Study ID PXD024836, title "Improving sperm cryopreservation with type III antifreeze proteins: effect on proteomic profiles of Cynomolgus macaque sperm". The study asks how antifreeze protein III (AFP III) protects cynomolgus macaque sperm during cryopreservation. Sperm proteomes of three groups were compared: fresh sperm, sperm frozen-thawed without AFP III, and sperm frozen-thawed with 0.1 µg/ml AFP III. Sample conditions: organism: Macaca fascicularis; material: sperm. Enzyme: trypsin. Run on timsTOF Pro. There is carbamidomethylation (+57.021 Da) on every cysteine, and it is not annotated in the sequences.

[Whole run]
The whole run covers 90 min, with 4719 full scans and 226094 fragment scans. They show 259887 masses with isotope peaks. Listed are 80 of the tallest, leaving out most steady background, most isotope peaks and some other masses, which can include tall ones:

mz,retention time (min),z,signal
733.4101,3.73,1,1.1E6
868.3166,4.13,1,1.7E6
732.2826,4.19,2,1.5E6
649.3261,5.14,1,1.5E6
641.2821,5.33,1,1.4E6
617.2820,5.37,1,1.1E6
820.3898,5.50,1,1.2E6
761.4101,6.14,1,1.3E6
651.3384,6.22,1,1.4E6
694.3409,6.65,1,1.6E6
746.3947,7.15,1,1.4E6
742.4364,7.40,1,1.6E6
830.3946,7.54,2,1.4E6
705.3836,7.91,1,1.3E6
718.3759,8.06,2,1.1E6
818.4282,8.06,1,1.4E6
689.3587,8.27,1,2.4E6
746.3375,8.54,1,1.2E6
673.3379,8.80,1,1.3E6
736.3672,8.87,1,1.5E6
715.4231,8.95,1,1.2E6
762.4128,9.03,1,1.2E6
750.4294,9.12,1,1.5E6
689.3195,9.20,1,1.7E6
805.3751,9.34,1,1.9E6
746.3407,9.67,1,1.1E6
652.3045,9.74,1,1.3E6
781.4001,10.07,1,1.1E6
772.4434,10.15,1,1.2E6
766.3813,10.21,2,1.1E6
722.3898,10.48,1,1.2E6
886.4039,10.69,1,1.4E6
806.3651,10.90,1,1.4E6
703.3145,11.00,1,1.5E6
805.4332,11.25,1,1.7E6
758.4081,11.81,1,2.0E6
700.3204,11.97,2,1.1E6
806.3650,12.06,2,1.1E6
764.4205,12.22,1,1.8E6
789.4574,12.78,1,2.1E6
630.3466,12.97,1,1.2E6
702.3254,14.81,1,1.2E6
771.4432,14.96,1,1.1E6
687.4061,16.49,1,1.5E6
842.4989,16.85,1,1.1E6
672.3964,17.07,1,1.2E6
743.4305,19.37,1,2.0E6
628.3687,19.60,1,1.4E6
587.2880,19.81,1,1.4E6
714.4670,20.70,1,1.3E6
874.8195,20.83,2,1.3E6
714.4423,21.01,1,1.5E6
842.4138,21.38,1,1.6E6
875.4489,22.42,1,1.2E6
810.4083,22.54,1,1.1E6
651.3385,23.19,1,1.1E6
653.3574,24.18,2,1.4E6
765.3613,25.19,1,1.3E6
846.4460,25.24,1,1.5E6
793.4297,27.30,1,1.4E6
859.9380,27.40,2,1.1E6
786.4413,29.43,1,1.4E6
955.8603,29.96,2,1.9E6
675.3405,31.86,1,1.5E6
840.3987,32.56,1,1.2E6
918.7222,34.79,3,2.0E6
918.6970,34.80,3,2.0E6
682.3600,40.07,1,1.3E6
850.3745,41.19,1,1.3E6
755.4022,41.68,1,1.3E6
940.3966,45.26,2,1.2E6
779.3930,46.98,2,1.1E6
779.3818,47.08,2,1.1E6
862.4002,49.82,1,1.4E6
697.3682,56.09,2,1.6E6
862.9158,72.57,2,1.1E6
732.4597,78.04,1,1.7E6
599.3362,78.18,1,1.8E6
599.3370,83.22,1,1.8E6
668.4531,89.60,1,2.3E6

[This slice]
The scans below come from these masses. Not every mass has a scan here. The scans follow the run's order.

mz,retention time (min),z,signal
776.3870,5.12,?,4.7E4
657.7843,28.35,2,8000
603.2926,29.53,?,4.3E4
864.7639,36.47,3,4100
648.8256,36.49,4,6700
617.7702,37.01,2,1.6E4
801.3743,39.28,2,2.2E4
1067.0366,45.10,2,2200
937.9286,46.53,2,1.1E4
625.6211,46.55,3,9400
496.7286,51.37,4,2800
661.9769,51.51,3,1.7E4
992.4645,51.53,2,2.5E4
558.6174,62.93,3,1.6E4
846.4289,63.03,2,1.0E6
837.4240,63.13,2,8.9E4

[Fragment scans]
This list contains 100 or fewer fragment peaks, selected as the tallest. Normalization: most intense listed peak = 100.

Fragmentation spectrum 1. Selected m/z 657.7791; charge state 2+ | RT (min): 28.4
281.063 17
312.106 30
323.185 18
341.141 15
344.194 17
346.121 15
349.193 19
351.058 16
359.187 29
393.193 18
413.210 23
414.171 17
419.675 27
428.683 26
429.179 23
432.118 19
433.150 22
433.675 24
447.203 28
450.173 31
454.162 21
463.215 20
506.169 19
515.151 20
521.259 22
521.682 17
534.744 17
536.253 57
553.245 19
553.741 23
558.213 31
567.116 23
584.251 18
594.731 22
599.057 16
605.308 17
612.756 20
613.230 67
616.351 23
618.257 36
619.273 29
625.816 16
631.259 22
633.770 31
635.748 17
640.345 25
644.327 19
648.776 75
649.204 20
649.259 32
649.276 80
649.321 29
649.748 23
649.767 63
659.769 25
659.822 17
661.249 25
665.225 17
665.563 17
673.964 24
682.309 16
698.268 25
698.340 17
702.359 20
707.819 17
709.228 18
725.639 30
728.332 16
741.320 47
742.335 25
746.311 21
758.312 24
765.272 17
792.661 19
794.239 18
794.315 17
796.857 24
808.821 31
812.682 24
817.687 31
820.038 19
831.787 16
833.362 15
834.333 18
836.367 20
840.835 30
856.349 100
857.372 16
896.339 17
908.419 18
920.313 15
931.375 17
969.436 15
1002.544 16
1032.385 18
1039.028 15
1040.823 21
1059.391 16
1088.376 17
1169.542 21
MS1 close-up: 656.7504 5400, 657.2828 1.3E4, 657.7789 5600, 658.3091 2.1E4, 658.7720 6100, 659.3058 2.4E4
Candidate: EDTLDKYCDR
Posterior probability: 35%
Next best: none of these - 65%
Fragment matches:
mz,ion
346.121,b(3)
419.675,y(6)-H2O(2+)
428.683,y(6)(2+)
433.150,y(3)-NH3
450.173,y(3)
584.251,y(9)-H2O(2+)
613.230,y(4)
648.776,prec-H2O(2+)
649.276,prec-NH3(2+)
741.320,y(5)
856.349,y(6)
969.436,y(7)

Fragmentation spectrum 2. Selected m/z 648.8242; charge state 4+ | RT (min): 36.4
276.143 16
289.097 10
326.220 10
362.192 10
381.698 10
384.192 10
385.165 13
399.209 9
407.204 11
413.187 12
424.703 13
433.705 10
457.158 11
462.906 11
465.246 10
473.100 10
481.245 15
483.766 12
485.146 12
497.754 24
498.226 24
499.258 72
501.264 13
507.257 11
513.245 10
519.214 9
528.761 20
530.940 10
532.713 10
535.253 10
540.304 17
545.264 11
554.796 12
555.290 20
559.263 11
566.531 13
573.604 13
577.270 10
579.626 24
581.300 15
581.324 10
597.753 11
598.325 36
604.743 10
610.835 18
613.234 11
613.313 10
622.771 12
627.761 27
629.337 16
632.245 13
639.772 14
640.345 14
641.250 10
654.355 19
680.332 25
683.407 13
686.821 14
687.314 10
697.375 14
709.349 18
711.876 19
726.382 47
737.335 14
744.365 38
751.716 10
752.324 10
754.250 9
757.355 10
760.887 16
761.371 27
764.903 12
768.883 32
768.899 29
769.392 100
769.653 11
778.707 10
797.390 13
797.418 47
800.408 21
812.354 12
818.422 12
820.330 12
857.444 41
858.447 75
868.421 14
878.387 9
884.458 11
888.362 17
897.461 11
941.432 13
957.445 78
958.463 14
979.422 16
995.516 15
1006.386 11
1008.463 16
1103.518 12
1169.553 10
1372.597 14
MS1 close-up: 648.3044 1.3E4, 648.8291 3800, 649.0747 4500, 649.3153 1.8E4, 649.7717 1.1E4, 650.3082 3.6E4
Candidate: KLQCVDLHIISNDVCAQVHSQK
Posterior probability: 99%
Next best: none in contention
Fragment matches:
mz,ion
399.209,y(7)(2+)
481.245,y(4)-H2O
497.754,b(8)(2+)
499.258,y(4)
513.245,b(4)-NH3
528.761,y(9)(2+)
577.270,y(10)-H2O(2+)
581.300,y(5)-NH3
598.325,y(5)
610.835,b(10)(2+)
629.337,b(5)
654.355,b(11)(2+)
709.349,y(6)-NH3
726.382,y(6)
744.365,b(6)
768.883,b(13)(2+)
797.418,y(7)
818.422,b(14)(2+)
857.444,b(7)
868.421,y(15)(2+)
957.445,y(8)
1103.518,y(19)-NH3(2+)
1372.597,y(12)

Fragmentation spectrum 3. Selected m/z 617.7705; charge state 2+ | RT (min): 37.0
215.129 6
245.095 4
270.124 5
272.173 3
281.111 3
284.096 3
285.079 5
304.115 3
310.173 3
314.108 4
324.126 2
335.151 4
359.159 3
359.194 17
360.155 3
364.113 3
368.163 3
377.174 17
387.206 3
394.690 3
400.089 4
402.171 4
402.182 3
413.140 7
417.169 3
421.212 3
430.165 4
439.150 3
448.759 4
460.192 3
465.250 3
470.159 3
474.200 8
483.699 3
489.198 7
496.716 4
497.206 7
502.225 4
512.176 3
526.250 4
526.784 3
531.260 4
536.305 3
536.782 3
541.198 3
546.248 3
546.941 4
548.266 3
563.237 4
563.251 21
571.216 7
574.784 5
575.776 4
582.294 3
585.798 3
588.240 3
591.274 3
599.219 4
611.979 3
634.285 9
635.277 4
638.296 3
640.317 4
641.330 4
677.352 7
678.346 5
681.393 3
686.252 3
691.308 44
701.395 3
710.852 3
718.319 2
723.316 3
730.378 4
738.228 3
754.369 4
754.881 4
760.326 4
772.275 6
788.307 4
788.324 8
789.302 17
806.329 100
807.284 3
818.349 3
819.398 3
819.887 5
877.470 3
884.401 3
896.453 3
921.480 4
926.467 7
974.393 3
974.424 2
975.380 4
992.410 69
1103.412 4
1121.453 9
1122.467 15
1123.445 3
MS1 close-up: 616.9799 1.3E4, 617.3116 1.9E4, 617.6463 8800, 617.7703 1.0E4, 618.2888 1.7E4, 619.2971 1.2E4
Candidate: IEWN(deam)GAWSDR
Posterior probability: 99%
Next best: none in contention
Fragment matches:
mz,ion
359.159,y(3)-H2O
377.174,y(3)
402.171,internal GAWS
430.165,internal WN(deam)GA
563.251,y(4)
634.285,y(5)
691.308,y(6)
788.324,y(7)-H2O
789.302,y(7)-NH3
806.329,y(7)
974.393,y(8)-H2O
975.380,y(8)-NH3
992.410,y(8)
1121.453,y(9)

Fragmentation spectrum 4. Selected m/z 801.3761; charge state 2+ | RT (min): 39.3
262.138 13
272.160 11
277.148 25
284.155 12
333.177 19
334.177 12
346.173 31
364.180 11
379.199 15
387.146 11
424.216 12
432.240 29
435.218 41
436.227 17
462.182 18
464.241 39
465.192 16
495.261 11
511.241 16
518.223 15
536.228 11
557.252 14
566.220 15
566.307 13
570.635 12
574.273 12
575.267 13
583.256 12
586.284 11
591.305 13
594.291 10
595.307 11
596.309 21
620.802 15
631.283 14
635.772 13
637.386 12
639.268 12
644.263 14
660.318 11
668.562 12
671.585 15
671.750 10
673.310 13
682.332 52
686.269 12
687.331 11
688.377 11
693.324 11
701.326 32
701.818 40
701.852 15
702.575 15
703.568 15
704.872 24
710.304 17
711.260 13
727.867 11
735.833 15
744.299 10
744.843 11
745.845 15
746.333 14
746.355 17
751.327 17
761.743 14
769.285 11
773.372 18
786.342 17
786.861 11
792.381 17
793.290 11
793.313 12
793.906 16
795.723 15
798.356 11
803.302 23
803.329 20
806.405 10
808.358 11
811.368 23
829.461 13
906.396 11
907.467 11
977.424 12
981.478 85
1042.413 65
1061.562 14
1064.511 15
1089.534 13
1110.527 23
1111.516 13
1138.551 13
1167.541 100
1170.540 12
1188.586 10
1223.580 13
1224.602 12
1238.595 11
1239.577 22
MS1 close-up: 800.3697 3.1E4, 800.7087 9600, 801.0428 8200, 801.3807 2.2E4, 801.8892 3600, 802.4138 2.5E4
Candidate: ISYAGEGLESYVADK
Posterior probability: 99%
Next best: none in contention
Fragment matches:
mz,ion
262.138,y(2)
333.177,y(3)
334.177,internal YVA
346.173,b(3)-H2O
364.180,b(3)
432.240,y(4)
435.218,b(4)
575.267,y(11)-H2O(2+)
595.307,y(5)
682.332,y(6)
701.326,y(13)(2+)
735.833,y(14)-H2O(2+)
744.843,y(14)(2+)
773.372,b(8)-H2O
792.381,prec-H2O(2+)
811.368,y(7)
981.478,y(9)
1110.527,y(10)
1167.541,y(11)
1170.540,b(11)
1238.595,y(12)

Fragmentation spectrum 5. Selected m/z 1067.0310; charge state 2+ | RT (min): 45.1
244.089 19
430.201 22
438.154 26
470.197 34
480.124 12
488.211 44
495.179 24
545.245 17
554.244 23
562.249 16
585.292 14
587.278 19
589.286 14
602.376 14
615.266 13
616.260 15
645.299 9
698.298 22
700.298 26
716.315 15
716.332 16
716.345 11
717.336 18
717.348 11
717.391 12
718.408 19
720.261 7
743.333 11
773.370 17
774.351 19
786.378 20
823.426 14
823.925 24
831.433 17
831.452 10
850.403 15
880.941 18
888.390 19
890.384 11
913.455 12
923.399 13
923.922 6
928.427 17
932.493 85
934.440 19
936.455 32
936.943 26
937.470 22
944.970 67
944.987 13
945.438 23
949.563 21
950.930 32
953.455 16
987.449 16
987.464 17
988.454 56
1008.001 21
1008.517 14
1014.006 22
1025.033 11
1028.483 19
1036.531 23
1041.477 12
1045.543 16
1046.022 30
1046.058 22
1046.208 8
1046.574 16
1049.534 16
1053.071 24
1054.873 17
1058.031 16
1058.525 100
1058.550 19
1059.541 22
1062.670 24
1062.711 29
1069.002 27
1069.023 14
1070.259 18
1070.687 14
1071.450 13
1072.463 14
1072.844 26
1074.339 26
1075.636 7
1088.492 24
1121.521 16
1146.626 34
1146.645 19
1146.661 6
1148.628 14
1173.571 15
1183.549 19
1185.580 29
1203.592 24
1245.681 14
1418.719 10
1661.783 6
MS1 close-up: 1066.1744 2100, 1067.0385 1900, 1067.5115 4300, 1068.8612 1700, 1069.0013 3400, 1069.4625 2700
Candidate: MIQDGK(carb)GDVTITNDGATILK
Posterior probability: 60%
Next best: none of these - 40%
Fragment matches:
mz,ion
488.211,b(4)
545.245,b(5)
602.376,y(6)
716.345,b(6)
773.370,b(7)
823.426,y(16)(2+)
823.925,y(16)(2+) M+1
831.452,y(8)
880.941,y(17)(2+)
888.390,b(8)
932.493,y(9)
936.455,y(18)-NH3(2+)
937.470,b(18)(2+)
944.987,y(18)(2+)
987.464,b(9)
1058.031,prec-H2O(2+)
1058.525,prec-NH3(2+)
1088.492,b(10)
1146.645,y(11)
1245.681,y(12)

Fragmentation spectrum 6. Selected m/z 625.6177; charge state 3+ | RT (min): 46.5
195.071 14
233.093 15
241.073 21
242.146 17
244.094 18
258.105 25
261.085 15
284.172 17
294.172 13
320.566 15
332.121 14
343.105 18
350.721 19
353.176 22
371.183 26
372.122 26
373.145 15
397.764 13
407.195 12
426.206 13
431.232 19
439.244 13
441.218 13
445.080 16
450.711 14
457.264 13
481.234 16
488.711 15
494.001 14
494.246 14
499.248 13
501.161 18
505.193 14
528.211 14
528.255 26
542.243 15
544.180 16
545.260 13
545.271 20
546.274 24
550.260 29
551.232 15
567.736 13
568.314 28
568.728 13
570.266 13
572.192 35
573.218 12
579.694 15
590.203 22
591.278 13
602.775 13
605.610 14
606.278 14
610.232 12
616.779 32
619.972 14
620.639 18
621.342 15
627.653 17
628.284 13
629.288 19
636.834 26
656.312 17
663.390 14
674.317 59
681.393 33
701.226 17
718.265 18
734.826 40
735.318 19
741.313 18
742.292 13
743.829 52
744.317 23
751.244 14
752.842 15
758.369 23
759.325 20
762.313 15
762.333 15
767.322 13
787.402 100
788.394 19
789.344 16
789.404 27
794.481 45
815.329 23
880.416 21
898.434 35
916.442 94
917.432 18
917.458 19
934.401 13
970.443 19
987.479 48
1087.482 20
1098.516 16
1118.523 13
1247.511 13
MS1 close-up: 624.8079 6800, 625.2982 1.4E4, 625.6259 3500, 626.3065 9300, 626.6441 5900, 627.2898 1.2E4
Candidate: EQIQEMEAELENFHK
Posterior probability: 99%
Next best: none in contention
Fragment matches:
mz,ion
258.105,b(2)
284.172,y(2)
332.121,internal MEA
353.176,b(3)-H2O
371.183,b(3)
431.232,y(3)
481.234,b(4)-H2O
494.246,y(8)(2+)
499.248,b(4)
528.211,internal ENFH
528.255,y(4)-NH3
545.271,y(4)
550.260,y(9)-NH3(2+)
628.284,b(5)
656.312,y(5)-H2O
674.317,y(5)
741.313,b(6)-H2O
742.292,b(6)-NH3
743.829,y(12)-H2O(2+)
744.317,y(12)-NH3(2+)
752.842,y(12)(2+)
759.325,b(6)
787.402,y(6)
898.434,y(7)-H2O
916.442,y(7)
970.443,y(8)-NH3
987.479,y(8)
1098.516,y(9)-H2O

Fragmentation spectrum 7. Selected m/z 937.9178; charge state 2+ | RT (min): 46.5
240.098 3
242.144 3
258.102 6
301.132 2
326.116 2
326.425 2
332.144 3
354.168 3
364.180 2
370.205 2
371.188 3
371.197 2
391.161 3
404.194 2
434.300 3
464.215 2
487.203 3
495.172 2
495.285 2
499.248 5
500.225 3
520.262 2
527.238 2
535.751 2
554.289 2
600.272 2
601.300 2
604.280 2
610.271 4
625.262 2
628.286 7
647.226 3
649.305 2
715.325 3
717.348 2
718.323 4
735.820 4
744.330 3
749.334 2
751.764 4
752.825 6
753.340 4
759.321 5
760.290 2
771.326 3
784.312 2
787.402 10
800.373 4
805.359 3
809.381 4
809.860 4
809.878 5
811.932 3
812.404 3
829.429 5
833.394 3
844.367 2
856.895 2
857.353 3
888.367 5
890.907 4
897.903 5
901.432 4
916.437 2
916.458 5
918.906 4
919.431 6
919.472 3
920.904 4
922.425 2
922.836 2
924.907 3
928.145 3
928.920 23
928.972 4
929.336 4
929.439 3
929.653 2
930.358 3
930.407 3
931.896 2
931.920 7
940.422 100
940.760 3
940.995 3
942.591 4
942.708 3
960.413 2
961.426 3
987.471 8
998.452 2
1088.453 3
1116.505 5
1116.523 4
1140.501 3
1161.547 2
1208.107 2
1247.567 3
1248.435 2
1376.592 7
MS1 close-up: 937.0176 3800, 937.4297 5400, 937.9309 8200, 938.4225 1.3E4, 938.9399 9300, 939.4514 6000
Same neutral mass as scan 6, at another charge and at about the same time. The peaks in common include that scan's b(2), b(4), b(5), b(6), y(6), y(7), y(8) and y(12)(2+).
Candidate: EQIQEMEAELENFHK
Posterior probability: 99%
Next best: none in contention
Fragment matches:
mz,ion
240.098,b(2)-H2O
258.102,b(2)
354.168,b(3)-NH3
370.205,internal QIQ
371.188,internal IQE
371.197,b(3)
391.161,internal ENF
499.248,b(4)
610.271,b(5)-H2O
628.286,b(5)
744.330,y(12)-NH3(2+)
752.825,y(12)(2+)
759.321,b(6)
787.402,y(6)
800.373,y(13)-H2O(2+)
809.381,y(13)(2+)
809.878,y(13)(2+) M+1
888.367,b(7)
916.458,y(7)
928.920,prec-H2O(2+)
987.471,y(8)
1088.453,b(9)
1116.523,y(9)
1247.567,y(10)
1376.592,y(11)

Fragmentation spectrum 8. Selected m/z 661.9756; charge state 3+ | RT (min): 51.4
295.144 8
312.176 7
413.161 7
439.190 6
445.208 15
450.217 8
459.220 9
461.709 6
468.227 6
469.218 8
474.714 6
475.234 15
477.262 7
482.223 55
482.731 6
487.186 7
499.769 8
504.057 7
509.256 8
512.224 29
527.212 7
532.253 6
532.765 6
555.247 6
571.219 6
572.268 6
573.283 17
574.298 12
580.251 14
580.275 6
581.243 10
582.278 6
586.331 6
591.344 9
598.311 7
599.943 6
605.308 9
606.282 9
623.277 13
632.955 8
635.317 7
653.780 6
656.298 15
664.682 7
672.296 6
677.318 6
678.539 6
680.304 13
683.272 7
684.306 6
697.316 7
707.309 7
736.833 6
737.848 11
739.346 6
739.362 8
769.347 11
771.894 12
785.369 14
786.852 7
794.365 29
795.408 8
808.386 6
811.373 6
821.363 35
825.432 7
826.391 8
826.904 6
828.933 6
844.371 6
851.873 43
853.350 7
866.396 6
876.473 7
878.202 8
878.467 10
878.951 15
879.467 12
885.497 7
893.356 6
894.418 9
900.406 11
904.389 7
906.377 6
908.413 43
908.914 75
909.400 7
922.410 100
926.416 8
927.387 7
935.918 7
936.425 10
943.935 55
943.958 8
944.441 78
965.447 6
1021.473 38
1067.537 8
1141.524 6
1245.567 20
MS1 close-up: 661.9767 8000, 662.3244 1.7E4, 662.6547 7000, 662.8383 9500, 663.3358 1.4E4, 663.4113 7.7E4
Candidate: PALDDLNSHVTCSVYHR
Posterior probability: 99%
Next best: none in contention
Fragment matches:
mz,ion
295.144,y(2)-NH3
312.176,y(2)
461.709,y(7)(2+)
475.234,y(3)
482.223,b(9)(2+)
512.224,b(5)
573.283,b(11)-H2O(2+)
574.298,y(4)
582.278,b(11)(2+)
623.277,y(10)(2+)
653.780,b(12)-NH3(2+)
656.298,prec-NH3(3+)
680.304,y(11)(2+)
739.362,b(7)
785.369,y(13)-H2O(2+)
794.365,y(13)(2+)
808.386,b(8)-H2O
821.363,y(6)
826.391,b(8)
851.873,y(14)(2+)
904.389,y(7)-H2O
908.413,y(15)(2+)
908.914,y(15)(2+) M+1
922.410,y(7)
943.935,y(16)(2+)
944.441,y(16)(2+) M+1
1021.473,y(8)
1141.524,y(9)-NH3
1245.567,y(10)

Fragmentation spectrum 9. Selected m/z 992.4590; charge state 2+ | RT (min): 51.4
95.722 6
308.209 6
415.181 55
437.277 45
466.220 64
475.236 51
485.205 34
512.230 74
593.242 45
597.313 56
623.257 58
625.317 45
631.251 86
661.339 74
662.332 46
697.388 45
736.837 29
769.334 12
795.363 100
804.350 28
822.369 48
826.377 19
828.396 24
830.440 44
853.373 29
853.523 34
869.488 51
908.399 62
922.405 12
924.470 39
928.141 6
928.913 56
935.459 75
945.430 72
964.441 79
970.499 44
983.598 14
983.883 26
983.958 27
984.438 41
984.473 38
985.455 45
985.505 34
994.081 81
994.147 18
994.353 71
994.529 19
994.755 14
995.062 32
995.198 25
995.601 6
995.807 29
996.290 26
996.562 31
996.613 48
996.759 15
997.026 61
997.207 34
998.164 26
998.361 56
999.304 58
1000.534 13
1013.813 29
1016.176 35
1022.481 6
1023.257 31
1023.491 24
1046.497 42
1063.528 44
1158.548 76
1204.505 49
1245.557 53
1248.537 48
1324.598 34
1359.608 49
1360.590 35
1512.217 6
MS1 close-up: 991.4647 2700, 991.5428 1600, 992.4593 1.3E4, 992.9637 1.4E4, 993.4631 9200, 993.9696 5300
Same neutral mass as scan 8, at another charge and at about the same time. The peaks in common include that scan's b(5), b(8), y(3), y(7), y(10) and y(15)(2+).
Candidate: PALDDLNSHVTCSVYHR
Posterior probability: 85%
Next best: none of these - 15%
Fragment matches:
mz,ion
475.236,y(3)
512.230,b(5)
625.317,b(6)
661.339,y(5)
736.837,y(12)(2+)
804.350,y(6)-NH3
826.377,b(8)
908.399,y(15)(2+)
922.405,y(7)
945.430,b(9)-H2O
983.958,prec-NH3(2+)
1158.548,y(9)
1245.557,y(10)
1359.608,y(11)

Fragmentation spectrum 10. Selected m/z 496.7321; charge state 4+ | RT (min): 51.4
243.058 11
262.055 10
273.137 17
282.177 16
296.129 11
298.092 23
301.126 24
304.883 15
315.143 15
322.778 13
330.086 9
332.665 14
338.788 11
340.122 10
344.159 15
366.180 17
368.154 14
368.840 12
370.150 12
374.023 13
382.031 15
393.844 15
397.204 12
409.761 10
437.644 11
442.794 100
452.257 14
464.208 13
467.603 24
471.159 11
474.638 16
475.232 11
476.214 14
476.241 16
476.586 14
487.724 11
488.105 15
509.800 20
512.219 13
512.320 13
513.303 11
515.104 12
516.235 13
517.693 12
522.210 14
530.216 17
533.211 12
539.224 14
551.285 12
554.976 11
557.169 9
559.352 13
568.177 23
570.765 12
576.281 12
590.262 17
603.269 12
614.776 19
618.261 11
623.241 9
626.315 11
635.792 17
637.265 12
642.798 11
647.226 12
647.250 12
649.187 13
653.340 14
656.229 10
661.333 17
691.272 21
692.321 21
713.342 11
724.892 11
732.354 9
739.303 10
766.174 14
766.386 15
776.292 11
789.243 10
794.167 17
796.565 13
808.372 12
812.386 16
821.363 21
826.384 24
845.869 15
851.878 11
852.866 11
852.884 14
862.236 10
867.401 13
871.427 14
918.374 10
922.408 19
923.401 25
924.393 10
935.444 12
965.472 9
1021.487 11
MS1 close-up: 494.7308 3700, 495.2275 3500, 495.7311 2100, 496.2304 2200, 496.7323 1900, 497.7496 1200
The same neutral mass as scan 9, at another charge and at about the same time. Shared peaks include that scan's b(8), y(3), y(5) and y(7).
Candidate: PALDDLNSHVTCSVYHR
Posterior probability: 90%
Next best: none in contention
Fragment matches:
mz,ion
282.177,b(3)
397.204,b(4)
475.232,y(3)
570.765,y(9)-H2O(2+)
614.776,y(10)-NH3(2+)
661.333,y(5)
808.372,b(8)-H2O
821.363,y(6)
826.384,b(8)
851.878,y(14)(2+)
922.408,y(7)

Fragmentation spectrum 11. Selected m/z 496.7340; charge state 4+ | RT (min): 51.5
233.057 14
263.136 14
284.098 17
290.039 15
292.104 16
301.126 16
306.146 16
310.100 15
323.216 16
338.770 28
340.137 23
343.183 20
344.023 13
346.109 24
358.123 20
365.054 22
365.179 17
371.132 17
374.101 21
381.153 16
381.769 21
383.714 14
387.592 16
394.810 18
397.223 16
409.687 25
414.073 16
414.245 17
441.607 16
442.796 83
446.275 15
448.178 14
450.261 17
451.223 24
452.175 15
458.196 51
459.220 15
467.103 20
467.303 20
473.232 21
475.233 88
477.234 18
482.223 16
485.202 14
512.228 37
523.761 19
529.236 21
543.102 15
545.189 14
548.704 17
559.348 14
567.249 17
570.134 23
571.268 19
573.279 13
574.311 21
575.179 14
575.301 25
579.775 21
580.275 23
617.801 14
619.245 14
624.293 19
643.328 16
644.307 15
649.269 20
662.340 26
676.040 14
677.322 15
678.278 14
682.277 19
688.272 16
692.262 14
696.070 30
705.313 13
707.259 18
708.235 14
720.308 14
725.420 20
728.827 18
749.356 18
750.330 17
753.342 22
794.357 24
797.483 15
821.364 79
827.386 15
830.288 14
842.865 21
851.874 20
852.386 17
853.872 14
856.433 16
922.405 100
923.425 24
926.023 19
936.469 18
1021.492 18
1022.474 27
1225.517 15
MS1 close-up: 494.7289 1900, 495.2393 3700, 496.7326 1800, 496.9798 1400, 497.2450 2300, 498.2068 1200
The same neutral mass as scan 8, in a different charge state and at about the same time. Recurring here: scan 8's b(9)(2+), y(3), y(4), y(6), y(7), y(8), y(13)(2+) and y(14)(2+).
Candidate: PALDDLNSHVTCSVYHR
Posterior probability: 99%
Next best: none in contention
Fragment matches:
mz,ion
448.178,internal VTCS
475.233,y(3)
482.223,b(9)(2+)
512.228,b(5)
571.268,y(9)-NH3(2+)
573.279,b(11)-H2O(2+)
574.311,y(4)
579.775,y(9)(2+)
580.275,y(9)(2+) M+1
643.328,y(5)-H2O
644.307,y(5)-NH3
794.357,y(13)(2+)
821.364,y(6)
842.865,y(14)-H2O(2+)
851.874,y(14)(2+)
922.405,y(7)
1021.492,y(8)

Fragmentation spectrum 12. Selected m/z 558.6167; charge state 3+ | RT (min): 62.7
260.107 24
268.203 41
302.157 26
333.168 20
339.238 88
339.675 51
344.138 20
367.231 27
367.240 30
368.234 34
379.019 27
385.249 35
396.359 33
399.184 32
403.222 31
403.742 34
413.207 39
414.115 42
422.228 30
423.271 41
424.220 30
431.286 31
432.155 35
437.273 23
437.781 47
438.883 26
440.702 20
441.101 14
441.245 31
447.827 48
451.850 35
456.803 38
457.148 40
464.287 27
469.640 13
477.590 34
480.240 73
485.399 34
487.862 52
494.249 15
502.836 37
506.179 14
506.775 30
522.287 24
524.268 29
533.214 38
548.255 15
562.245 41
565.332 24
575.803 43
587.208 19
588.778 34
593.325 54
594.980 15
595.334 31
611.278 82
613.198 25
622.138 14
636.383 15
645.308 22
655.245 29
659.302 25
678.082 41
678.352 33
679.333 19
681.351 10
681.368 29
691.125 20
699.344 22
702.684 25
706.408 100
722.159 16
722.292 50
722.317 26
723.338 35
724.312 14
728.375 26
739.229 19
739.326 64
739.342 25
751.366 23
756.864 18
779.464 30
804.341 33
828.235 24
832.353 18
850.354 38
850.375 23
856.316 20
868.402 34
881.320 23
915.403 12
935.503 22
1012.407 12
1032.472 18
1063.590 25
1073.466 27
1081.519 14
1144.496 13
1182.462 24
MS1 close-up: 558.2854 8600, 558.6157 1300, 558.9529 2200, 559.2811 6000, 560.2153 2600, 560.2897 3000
Candidate: ALTVPE(-h2o)LTQQMFDAK
Posterior probability: 75%
Next best: ALT(-h2o)VPELTQQMFDAK - 10%; none of these - 15%
Fragment matches, taking the likeliest candidate:
mz,ion
333.168,y(3)
367.231,b(4)-H2O
385.249,b(4)
464.287,b(5)-H2O
480.240,y(4)
565.332,a(6)
593.325,b(6)
611.278,y(5)
645.308,y(11)(2+)
706.408,b(7)
722.317,y(6)-NH3
739.342,y(6)
850.375,y(7)-NH3
935.503,b(9)
1063.590,b(10)
1081.519,y(9)

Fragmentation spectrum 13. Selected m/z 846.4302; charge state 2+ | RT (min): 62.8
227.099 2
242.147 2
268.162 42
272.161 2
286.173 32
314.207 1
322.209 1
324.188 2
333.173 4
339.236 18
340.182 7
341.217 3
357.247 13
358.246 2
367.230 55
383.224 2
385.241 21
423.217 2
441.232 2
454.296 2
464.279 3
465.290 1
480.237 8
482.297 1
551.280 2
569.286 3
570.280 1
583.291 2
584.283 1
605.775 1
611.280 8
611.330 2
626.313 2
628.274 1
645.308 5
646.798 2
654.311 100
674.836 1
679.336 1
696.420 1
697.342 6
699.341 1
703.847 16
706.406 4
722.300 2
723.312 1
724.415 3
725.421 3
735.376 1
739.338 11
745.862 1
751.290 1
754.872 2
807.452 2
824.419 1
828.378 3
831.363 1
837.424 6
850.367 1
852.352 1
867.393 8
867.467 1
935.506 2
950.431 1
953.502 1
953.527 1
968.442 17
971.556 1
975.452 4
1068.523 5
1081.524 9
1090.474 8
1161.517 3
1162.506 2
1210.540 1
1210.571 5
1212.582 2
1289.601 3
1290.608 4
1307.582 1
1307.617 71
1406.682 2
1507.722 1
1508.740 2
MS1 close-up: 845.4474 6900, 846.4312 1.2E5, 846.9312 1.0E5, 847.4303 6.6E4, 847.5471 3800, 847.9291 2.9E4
Candidate: ALTVPELTQQMFDAK
Posterior probability: 99%
Next best: none in contention
Fragment matches:
mz,ion
227.099,internal PE
268.162,b(3)-H2O
286.173,b(3)
314.207,internal LTV
333.173,y(3)
340.182,internal PEL
357.247,a(4)
367.230,b(4)-H2O
385.241,b(4)
441.232,internal PELT
454.296,a(5)
464.279,b(5)-H2O
480.237,y(4)
482.297,b(5)
569.286,internal PELTQ
611.280,y(5)
611.330,b(6)
645.308,y(11)-H2O(2+)
654.311,y(11)(2+)
696.420,a(7)
697.342,internal PELTQQ
703.847,y(12)(2+)
706.406,b(7)-H2O
724.415,b(7)
739.338,y(6)
745.862,y(13)-NH3(2+)
807.452,b(8)-H2O
837.424,prec-H2O(2+)
850.367,y(7)-NH3
867.393,y(7)
935.506,b(9)-H2O
950.431,y(8)-H2O
953.527,b(9)
968.442,y(8)
1081.524,y(9)
1210.571,y(10)
1289.601,y(11)-H2O
1290.608,y(11)-H2O M+1
1307.617,y(11)
1406.682,y(12)
1507.722,y(13)

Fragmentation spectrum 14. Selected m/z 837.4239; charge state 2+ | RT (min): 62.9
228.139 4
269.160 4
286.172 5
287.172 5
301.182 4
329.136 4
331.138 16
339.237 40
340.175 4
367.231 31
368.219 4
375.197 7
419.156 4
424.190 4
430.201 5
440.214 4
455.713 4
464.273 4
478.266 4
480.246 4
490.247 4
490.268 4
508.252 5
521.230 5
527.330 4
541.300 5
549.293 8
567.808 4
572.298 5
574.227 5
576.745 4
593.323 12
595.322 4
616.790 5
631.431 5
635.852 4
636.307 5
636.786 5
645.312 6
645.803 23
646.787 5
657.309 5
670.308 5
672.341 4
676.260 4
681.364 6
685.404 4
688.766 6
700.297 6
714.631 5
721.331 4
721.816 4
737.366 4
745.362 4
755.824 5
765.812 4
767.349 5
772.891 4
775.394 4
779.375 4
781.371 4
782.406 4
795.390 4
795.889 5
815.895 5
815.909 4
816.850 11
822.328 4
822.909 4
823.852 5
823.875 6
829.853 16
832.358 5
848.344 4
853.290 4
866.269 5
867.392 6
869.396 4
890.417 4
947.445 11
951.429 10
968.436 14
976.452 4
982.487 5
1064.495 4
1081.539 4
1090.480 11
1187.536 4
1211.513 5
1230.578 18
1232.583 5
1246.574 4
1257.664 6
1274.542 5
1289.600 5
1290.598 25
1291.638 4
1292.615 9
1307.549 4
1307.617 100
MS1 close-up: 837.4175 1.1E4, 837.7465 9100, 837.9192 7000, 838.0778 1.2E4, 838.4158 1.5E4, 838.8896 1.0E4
Candidate: ALT(-h2o)VPELTQQMFDAK
Posterior probability: 30%
Next best: none of these - 70%
Fragment matches:
mz,ion
339.237,a(4)
367.231,b(4)
464.273,b(5)
480.246,y(4)
593.323,b(6)
645.312,y(11)-H2O(2+)
645.803,y(11)-NH3(2+)
721.331,y(6)-H2O
745.362,y(13)(2+)
867.392,y(7)
951.429,y(8)-NH3
968.436,y(8)
1064.495,y(9)-NH3
1081.539,y(9)
1289.600,y(11)-H2O
1290.598,y(11)-NH3
1307.617,y(11)

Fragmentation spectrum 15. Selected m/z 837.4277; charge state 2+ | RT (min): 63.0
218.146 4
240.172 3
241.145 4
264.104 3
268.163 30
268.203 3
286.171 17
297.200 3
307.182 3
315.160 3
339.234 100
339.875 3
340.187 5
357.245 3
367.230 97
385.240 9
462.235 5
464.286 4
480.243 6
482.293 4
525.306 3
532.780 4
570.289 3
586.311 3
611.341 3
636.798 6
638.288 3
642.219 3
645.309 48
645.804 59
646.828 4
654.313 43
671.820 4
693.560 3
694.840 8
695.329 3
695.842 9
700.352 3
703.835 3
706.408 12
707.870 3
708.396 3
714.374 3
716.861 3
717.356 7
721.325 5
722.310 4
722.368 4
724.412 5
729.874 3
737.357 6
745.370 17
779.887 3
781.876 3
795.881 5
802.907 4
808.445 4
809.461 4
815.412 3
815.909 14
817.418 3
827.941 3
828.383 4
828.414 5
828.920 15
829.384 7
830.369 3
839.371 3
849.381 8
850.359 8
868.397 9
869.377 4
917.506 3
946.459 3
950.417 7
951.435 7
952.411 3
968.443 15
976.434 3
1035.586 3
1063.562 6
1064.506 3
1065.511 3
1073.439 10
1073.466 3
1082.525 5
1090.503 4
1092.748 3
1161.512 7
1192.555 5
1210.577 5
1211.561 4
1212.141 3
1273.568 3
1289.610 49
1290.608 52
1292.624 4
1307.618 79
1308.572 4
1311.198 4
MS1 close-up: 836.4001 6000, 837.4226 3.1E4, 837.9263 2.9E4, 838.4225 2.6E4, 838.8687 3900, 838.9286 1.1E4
Compared with scan 13, the neutral mass is about 18.01 Da lighter. The peaks in common include scan 13's b(3), b(4), b(5), y(4) and y(8). Shifted by that mass, divided by the ion's charge: that scan's b(7) to 706.408, y(10) to 1192.555, y(11) to 1289.610, y(11)(2+) to 645.309, y(12)(2+) to 694.840.
Candidate: ALTVPE(-h2o)LTQQMFDAK
Posterior probability: 60%
Next best: ALTVPELT(-h2o)QQMFDAK - 20%; none of these - 20%
Fragment matches, taking the likeliest candidate:
mz,ion
218.146,y(2)
268.163,b(3)-H2O
286.171,b(3)
315.160,y(3)-H2O
357.245,a(4)
367.230,b(4)-H2O
385.240,b(4)
462.235,y(4)-H2O
464.286,b(5)-H2O
480.243,y(4)
482.293,b(5)
636.798,y(11)-NH3(2+)
645.309,y(11)(2+)
694.840,y(12)(2+)
706.408,b(7)
721.325,y(6)-H2O
722.310,y(6)-NH3
745.370,y(13)(2+)
828.414,prec-H2O(2+)
828.920,prec-NH3(2+)
849.381,y(7)-H2O
850.359,y(7)-NH3
917.506,b(9)-H2O
968.443,y(8)
1063.562,b(10)
1064.506,y(9)-NH3
1065.511,y(9)-NH3 M+1
1192.555,y(10)
1289.610,y(11)
1290.608,y(11) M+1

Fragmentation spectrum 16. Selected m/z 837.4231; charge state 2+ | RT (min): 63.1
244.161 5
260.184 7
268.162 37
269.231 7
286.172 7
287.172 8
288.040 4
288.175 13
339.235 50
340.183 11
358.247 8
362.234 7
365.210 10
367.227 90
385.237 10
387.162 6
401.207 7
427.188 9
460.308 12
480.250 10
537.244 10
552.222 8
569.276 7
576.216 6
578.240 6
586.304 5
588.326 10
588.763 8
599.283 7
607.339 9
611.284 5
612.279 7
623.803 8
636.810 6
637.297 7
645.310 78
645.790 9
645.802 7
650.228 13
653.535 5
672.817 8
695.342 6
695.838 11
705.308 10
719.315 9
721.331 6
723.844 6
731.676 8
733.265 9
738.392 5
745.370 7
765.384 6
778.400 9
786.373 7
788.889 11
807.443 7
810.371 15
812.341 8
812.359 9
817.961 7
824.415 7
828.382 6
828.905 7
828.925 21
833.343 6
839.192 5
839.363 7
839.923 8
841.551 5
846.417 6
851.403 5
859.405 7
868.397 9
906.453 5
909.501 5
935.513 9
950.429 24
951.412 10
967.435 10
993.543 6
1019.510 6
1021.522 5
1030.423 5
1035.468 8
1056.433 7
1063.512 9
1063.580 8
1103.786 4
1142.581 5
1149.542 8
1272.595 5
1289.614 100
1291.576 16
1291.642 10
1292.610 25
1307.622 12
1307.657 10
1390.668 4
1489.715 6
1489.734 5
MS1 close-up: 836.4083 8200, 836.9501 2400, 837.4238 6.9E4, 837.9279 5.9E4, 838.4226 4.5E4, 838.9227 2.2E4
Against scan 13, the neutral mass is about 18.01 Da lighter. Recurring here: that scan's b(3), b(4), y(4) and y(5). Moved by the same mass, divided by the ion's charge: scan 13's b(9) to 935.513, y(8) to 950.429, y(9) to 1063.512, y(11) to 1289.614, y(11)(2+) to 645.310.
Candidate: ALTVPELT(-h2o)QQMFDAK
Posterior probability: 80%
Next best: none of these - 20%
Fragment matches:
mz,ion
268.162,b(3)-H2O
286.172,b(3)
340.183,internal PEL
367.227,b(4)-H2O
385.237,b(4)
480.250,y(4)
611.284,y(5)
636.810,y(11)-NH3(2+)
645.310,y(11)(2+)
721.331,y(6)-H2O
745.370,y(13)(2+)
828.925,prec-NH3(2+)
935.513,b(9)
950.429,y(8)
1063.512,y(9)
1063.580,b(10)
1272.595,y(11)-NH3
1289.614,y(11)
1489.734,y(13)

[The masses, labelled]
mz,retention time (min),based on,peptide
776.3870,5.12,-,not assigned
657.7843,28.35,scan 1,EDTLDKYCDR (only a guess)
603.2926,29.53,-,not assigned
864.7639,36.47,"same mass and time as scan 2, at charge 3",KLQCVDLHIISNDVCAQVHSQK
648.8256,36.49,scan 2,KLQCVDLHIISNDVCAQVHSQK
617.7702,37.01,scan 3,IEWN(deam)GAWSDR
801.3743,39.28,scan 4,ISYAGEGLESYVADK
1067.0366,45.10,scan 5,MIQDGK(carb)GDVTITNDGATILK (uncertain)
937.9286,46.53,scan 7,EQIQEMEAELENFHK
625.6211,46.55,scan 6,EQIQEMEAELENFHK
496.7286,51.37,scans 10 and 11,PALDDLNSHVTCSVYHR
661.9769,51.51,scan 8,PALDDLNSHVTCSVYHR
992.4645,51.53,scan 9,PALDDLNSHVTCSVYHR
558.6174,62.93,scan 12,ALTVPE(-h2o)LTQQMFDAK (site uncertain)
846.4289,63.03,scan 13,ALTVPELTQQMFDAK
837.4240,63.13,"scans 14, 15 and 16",ALTVPELT(-h2o)QQMFDAK (uncertain)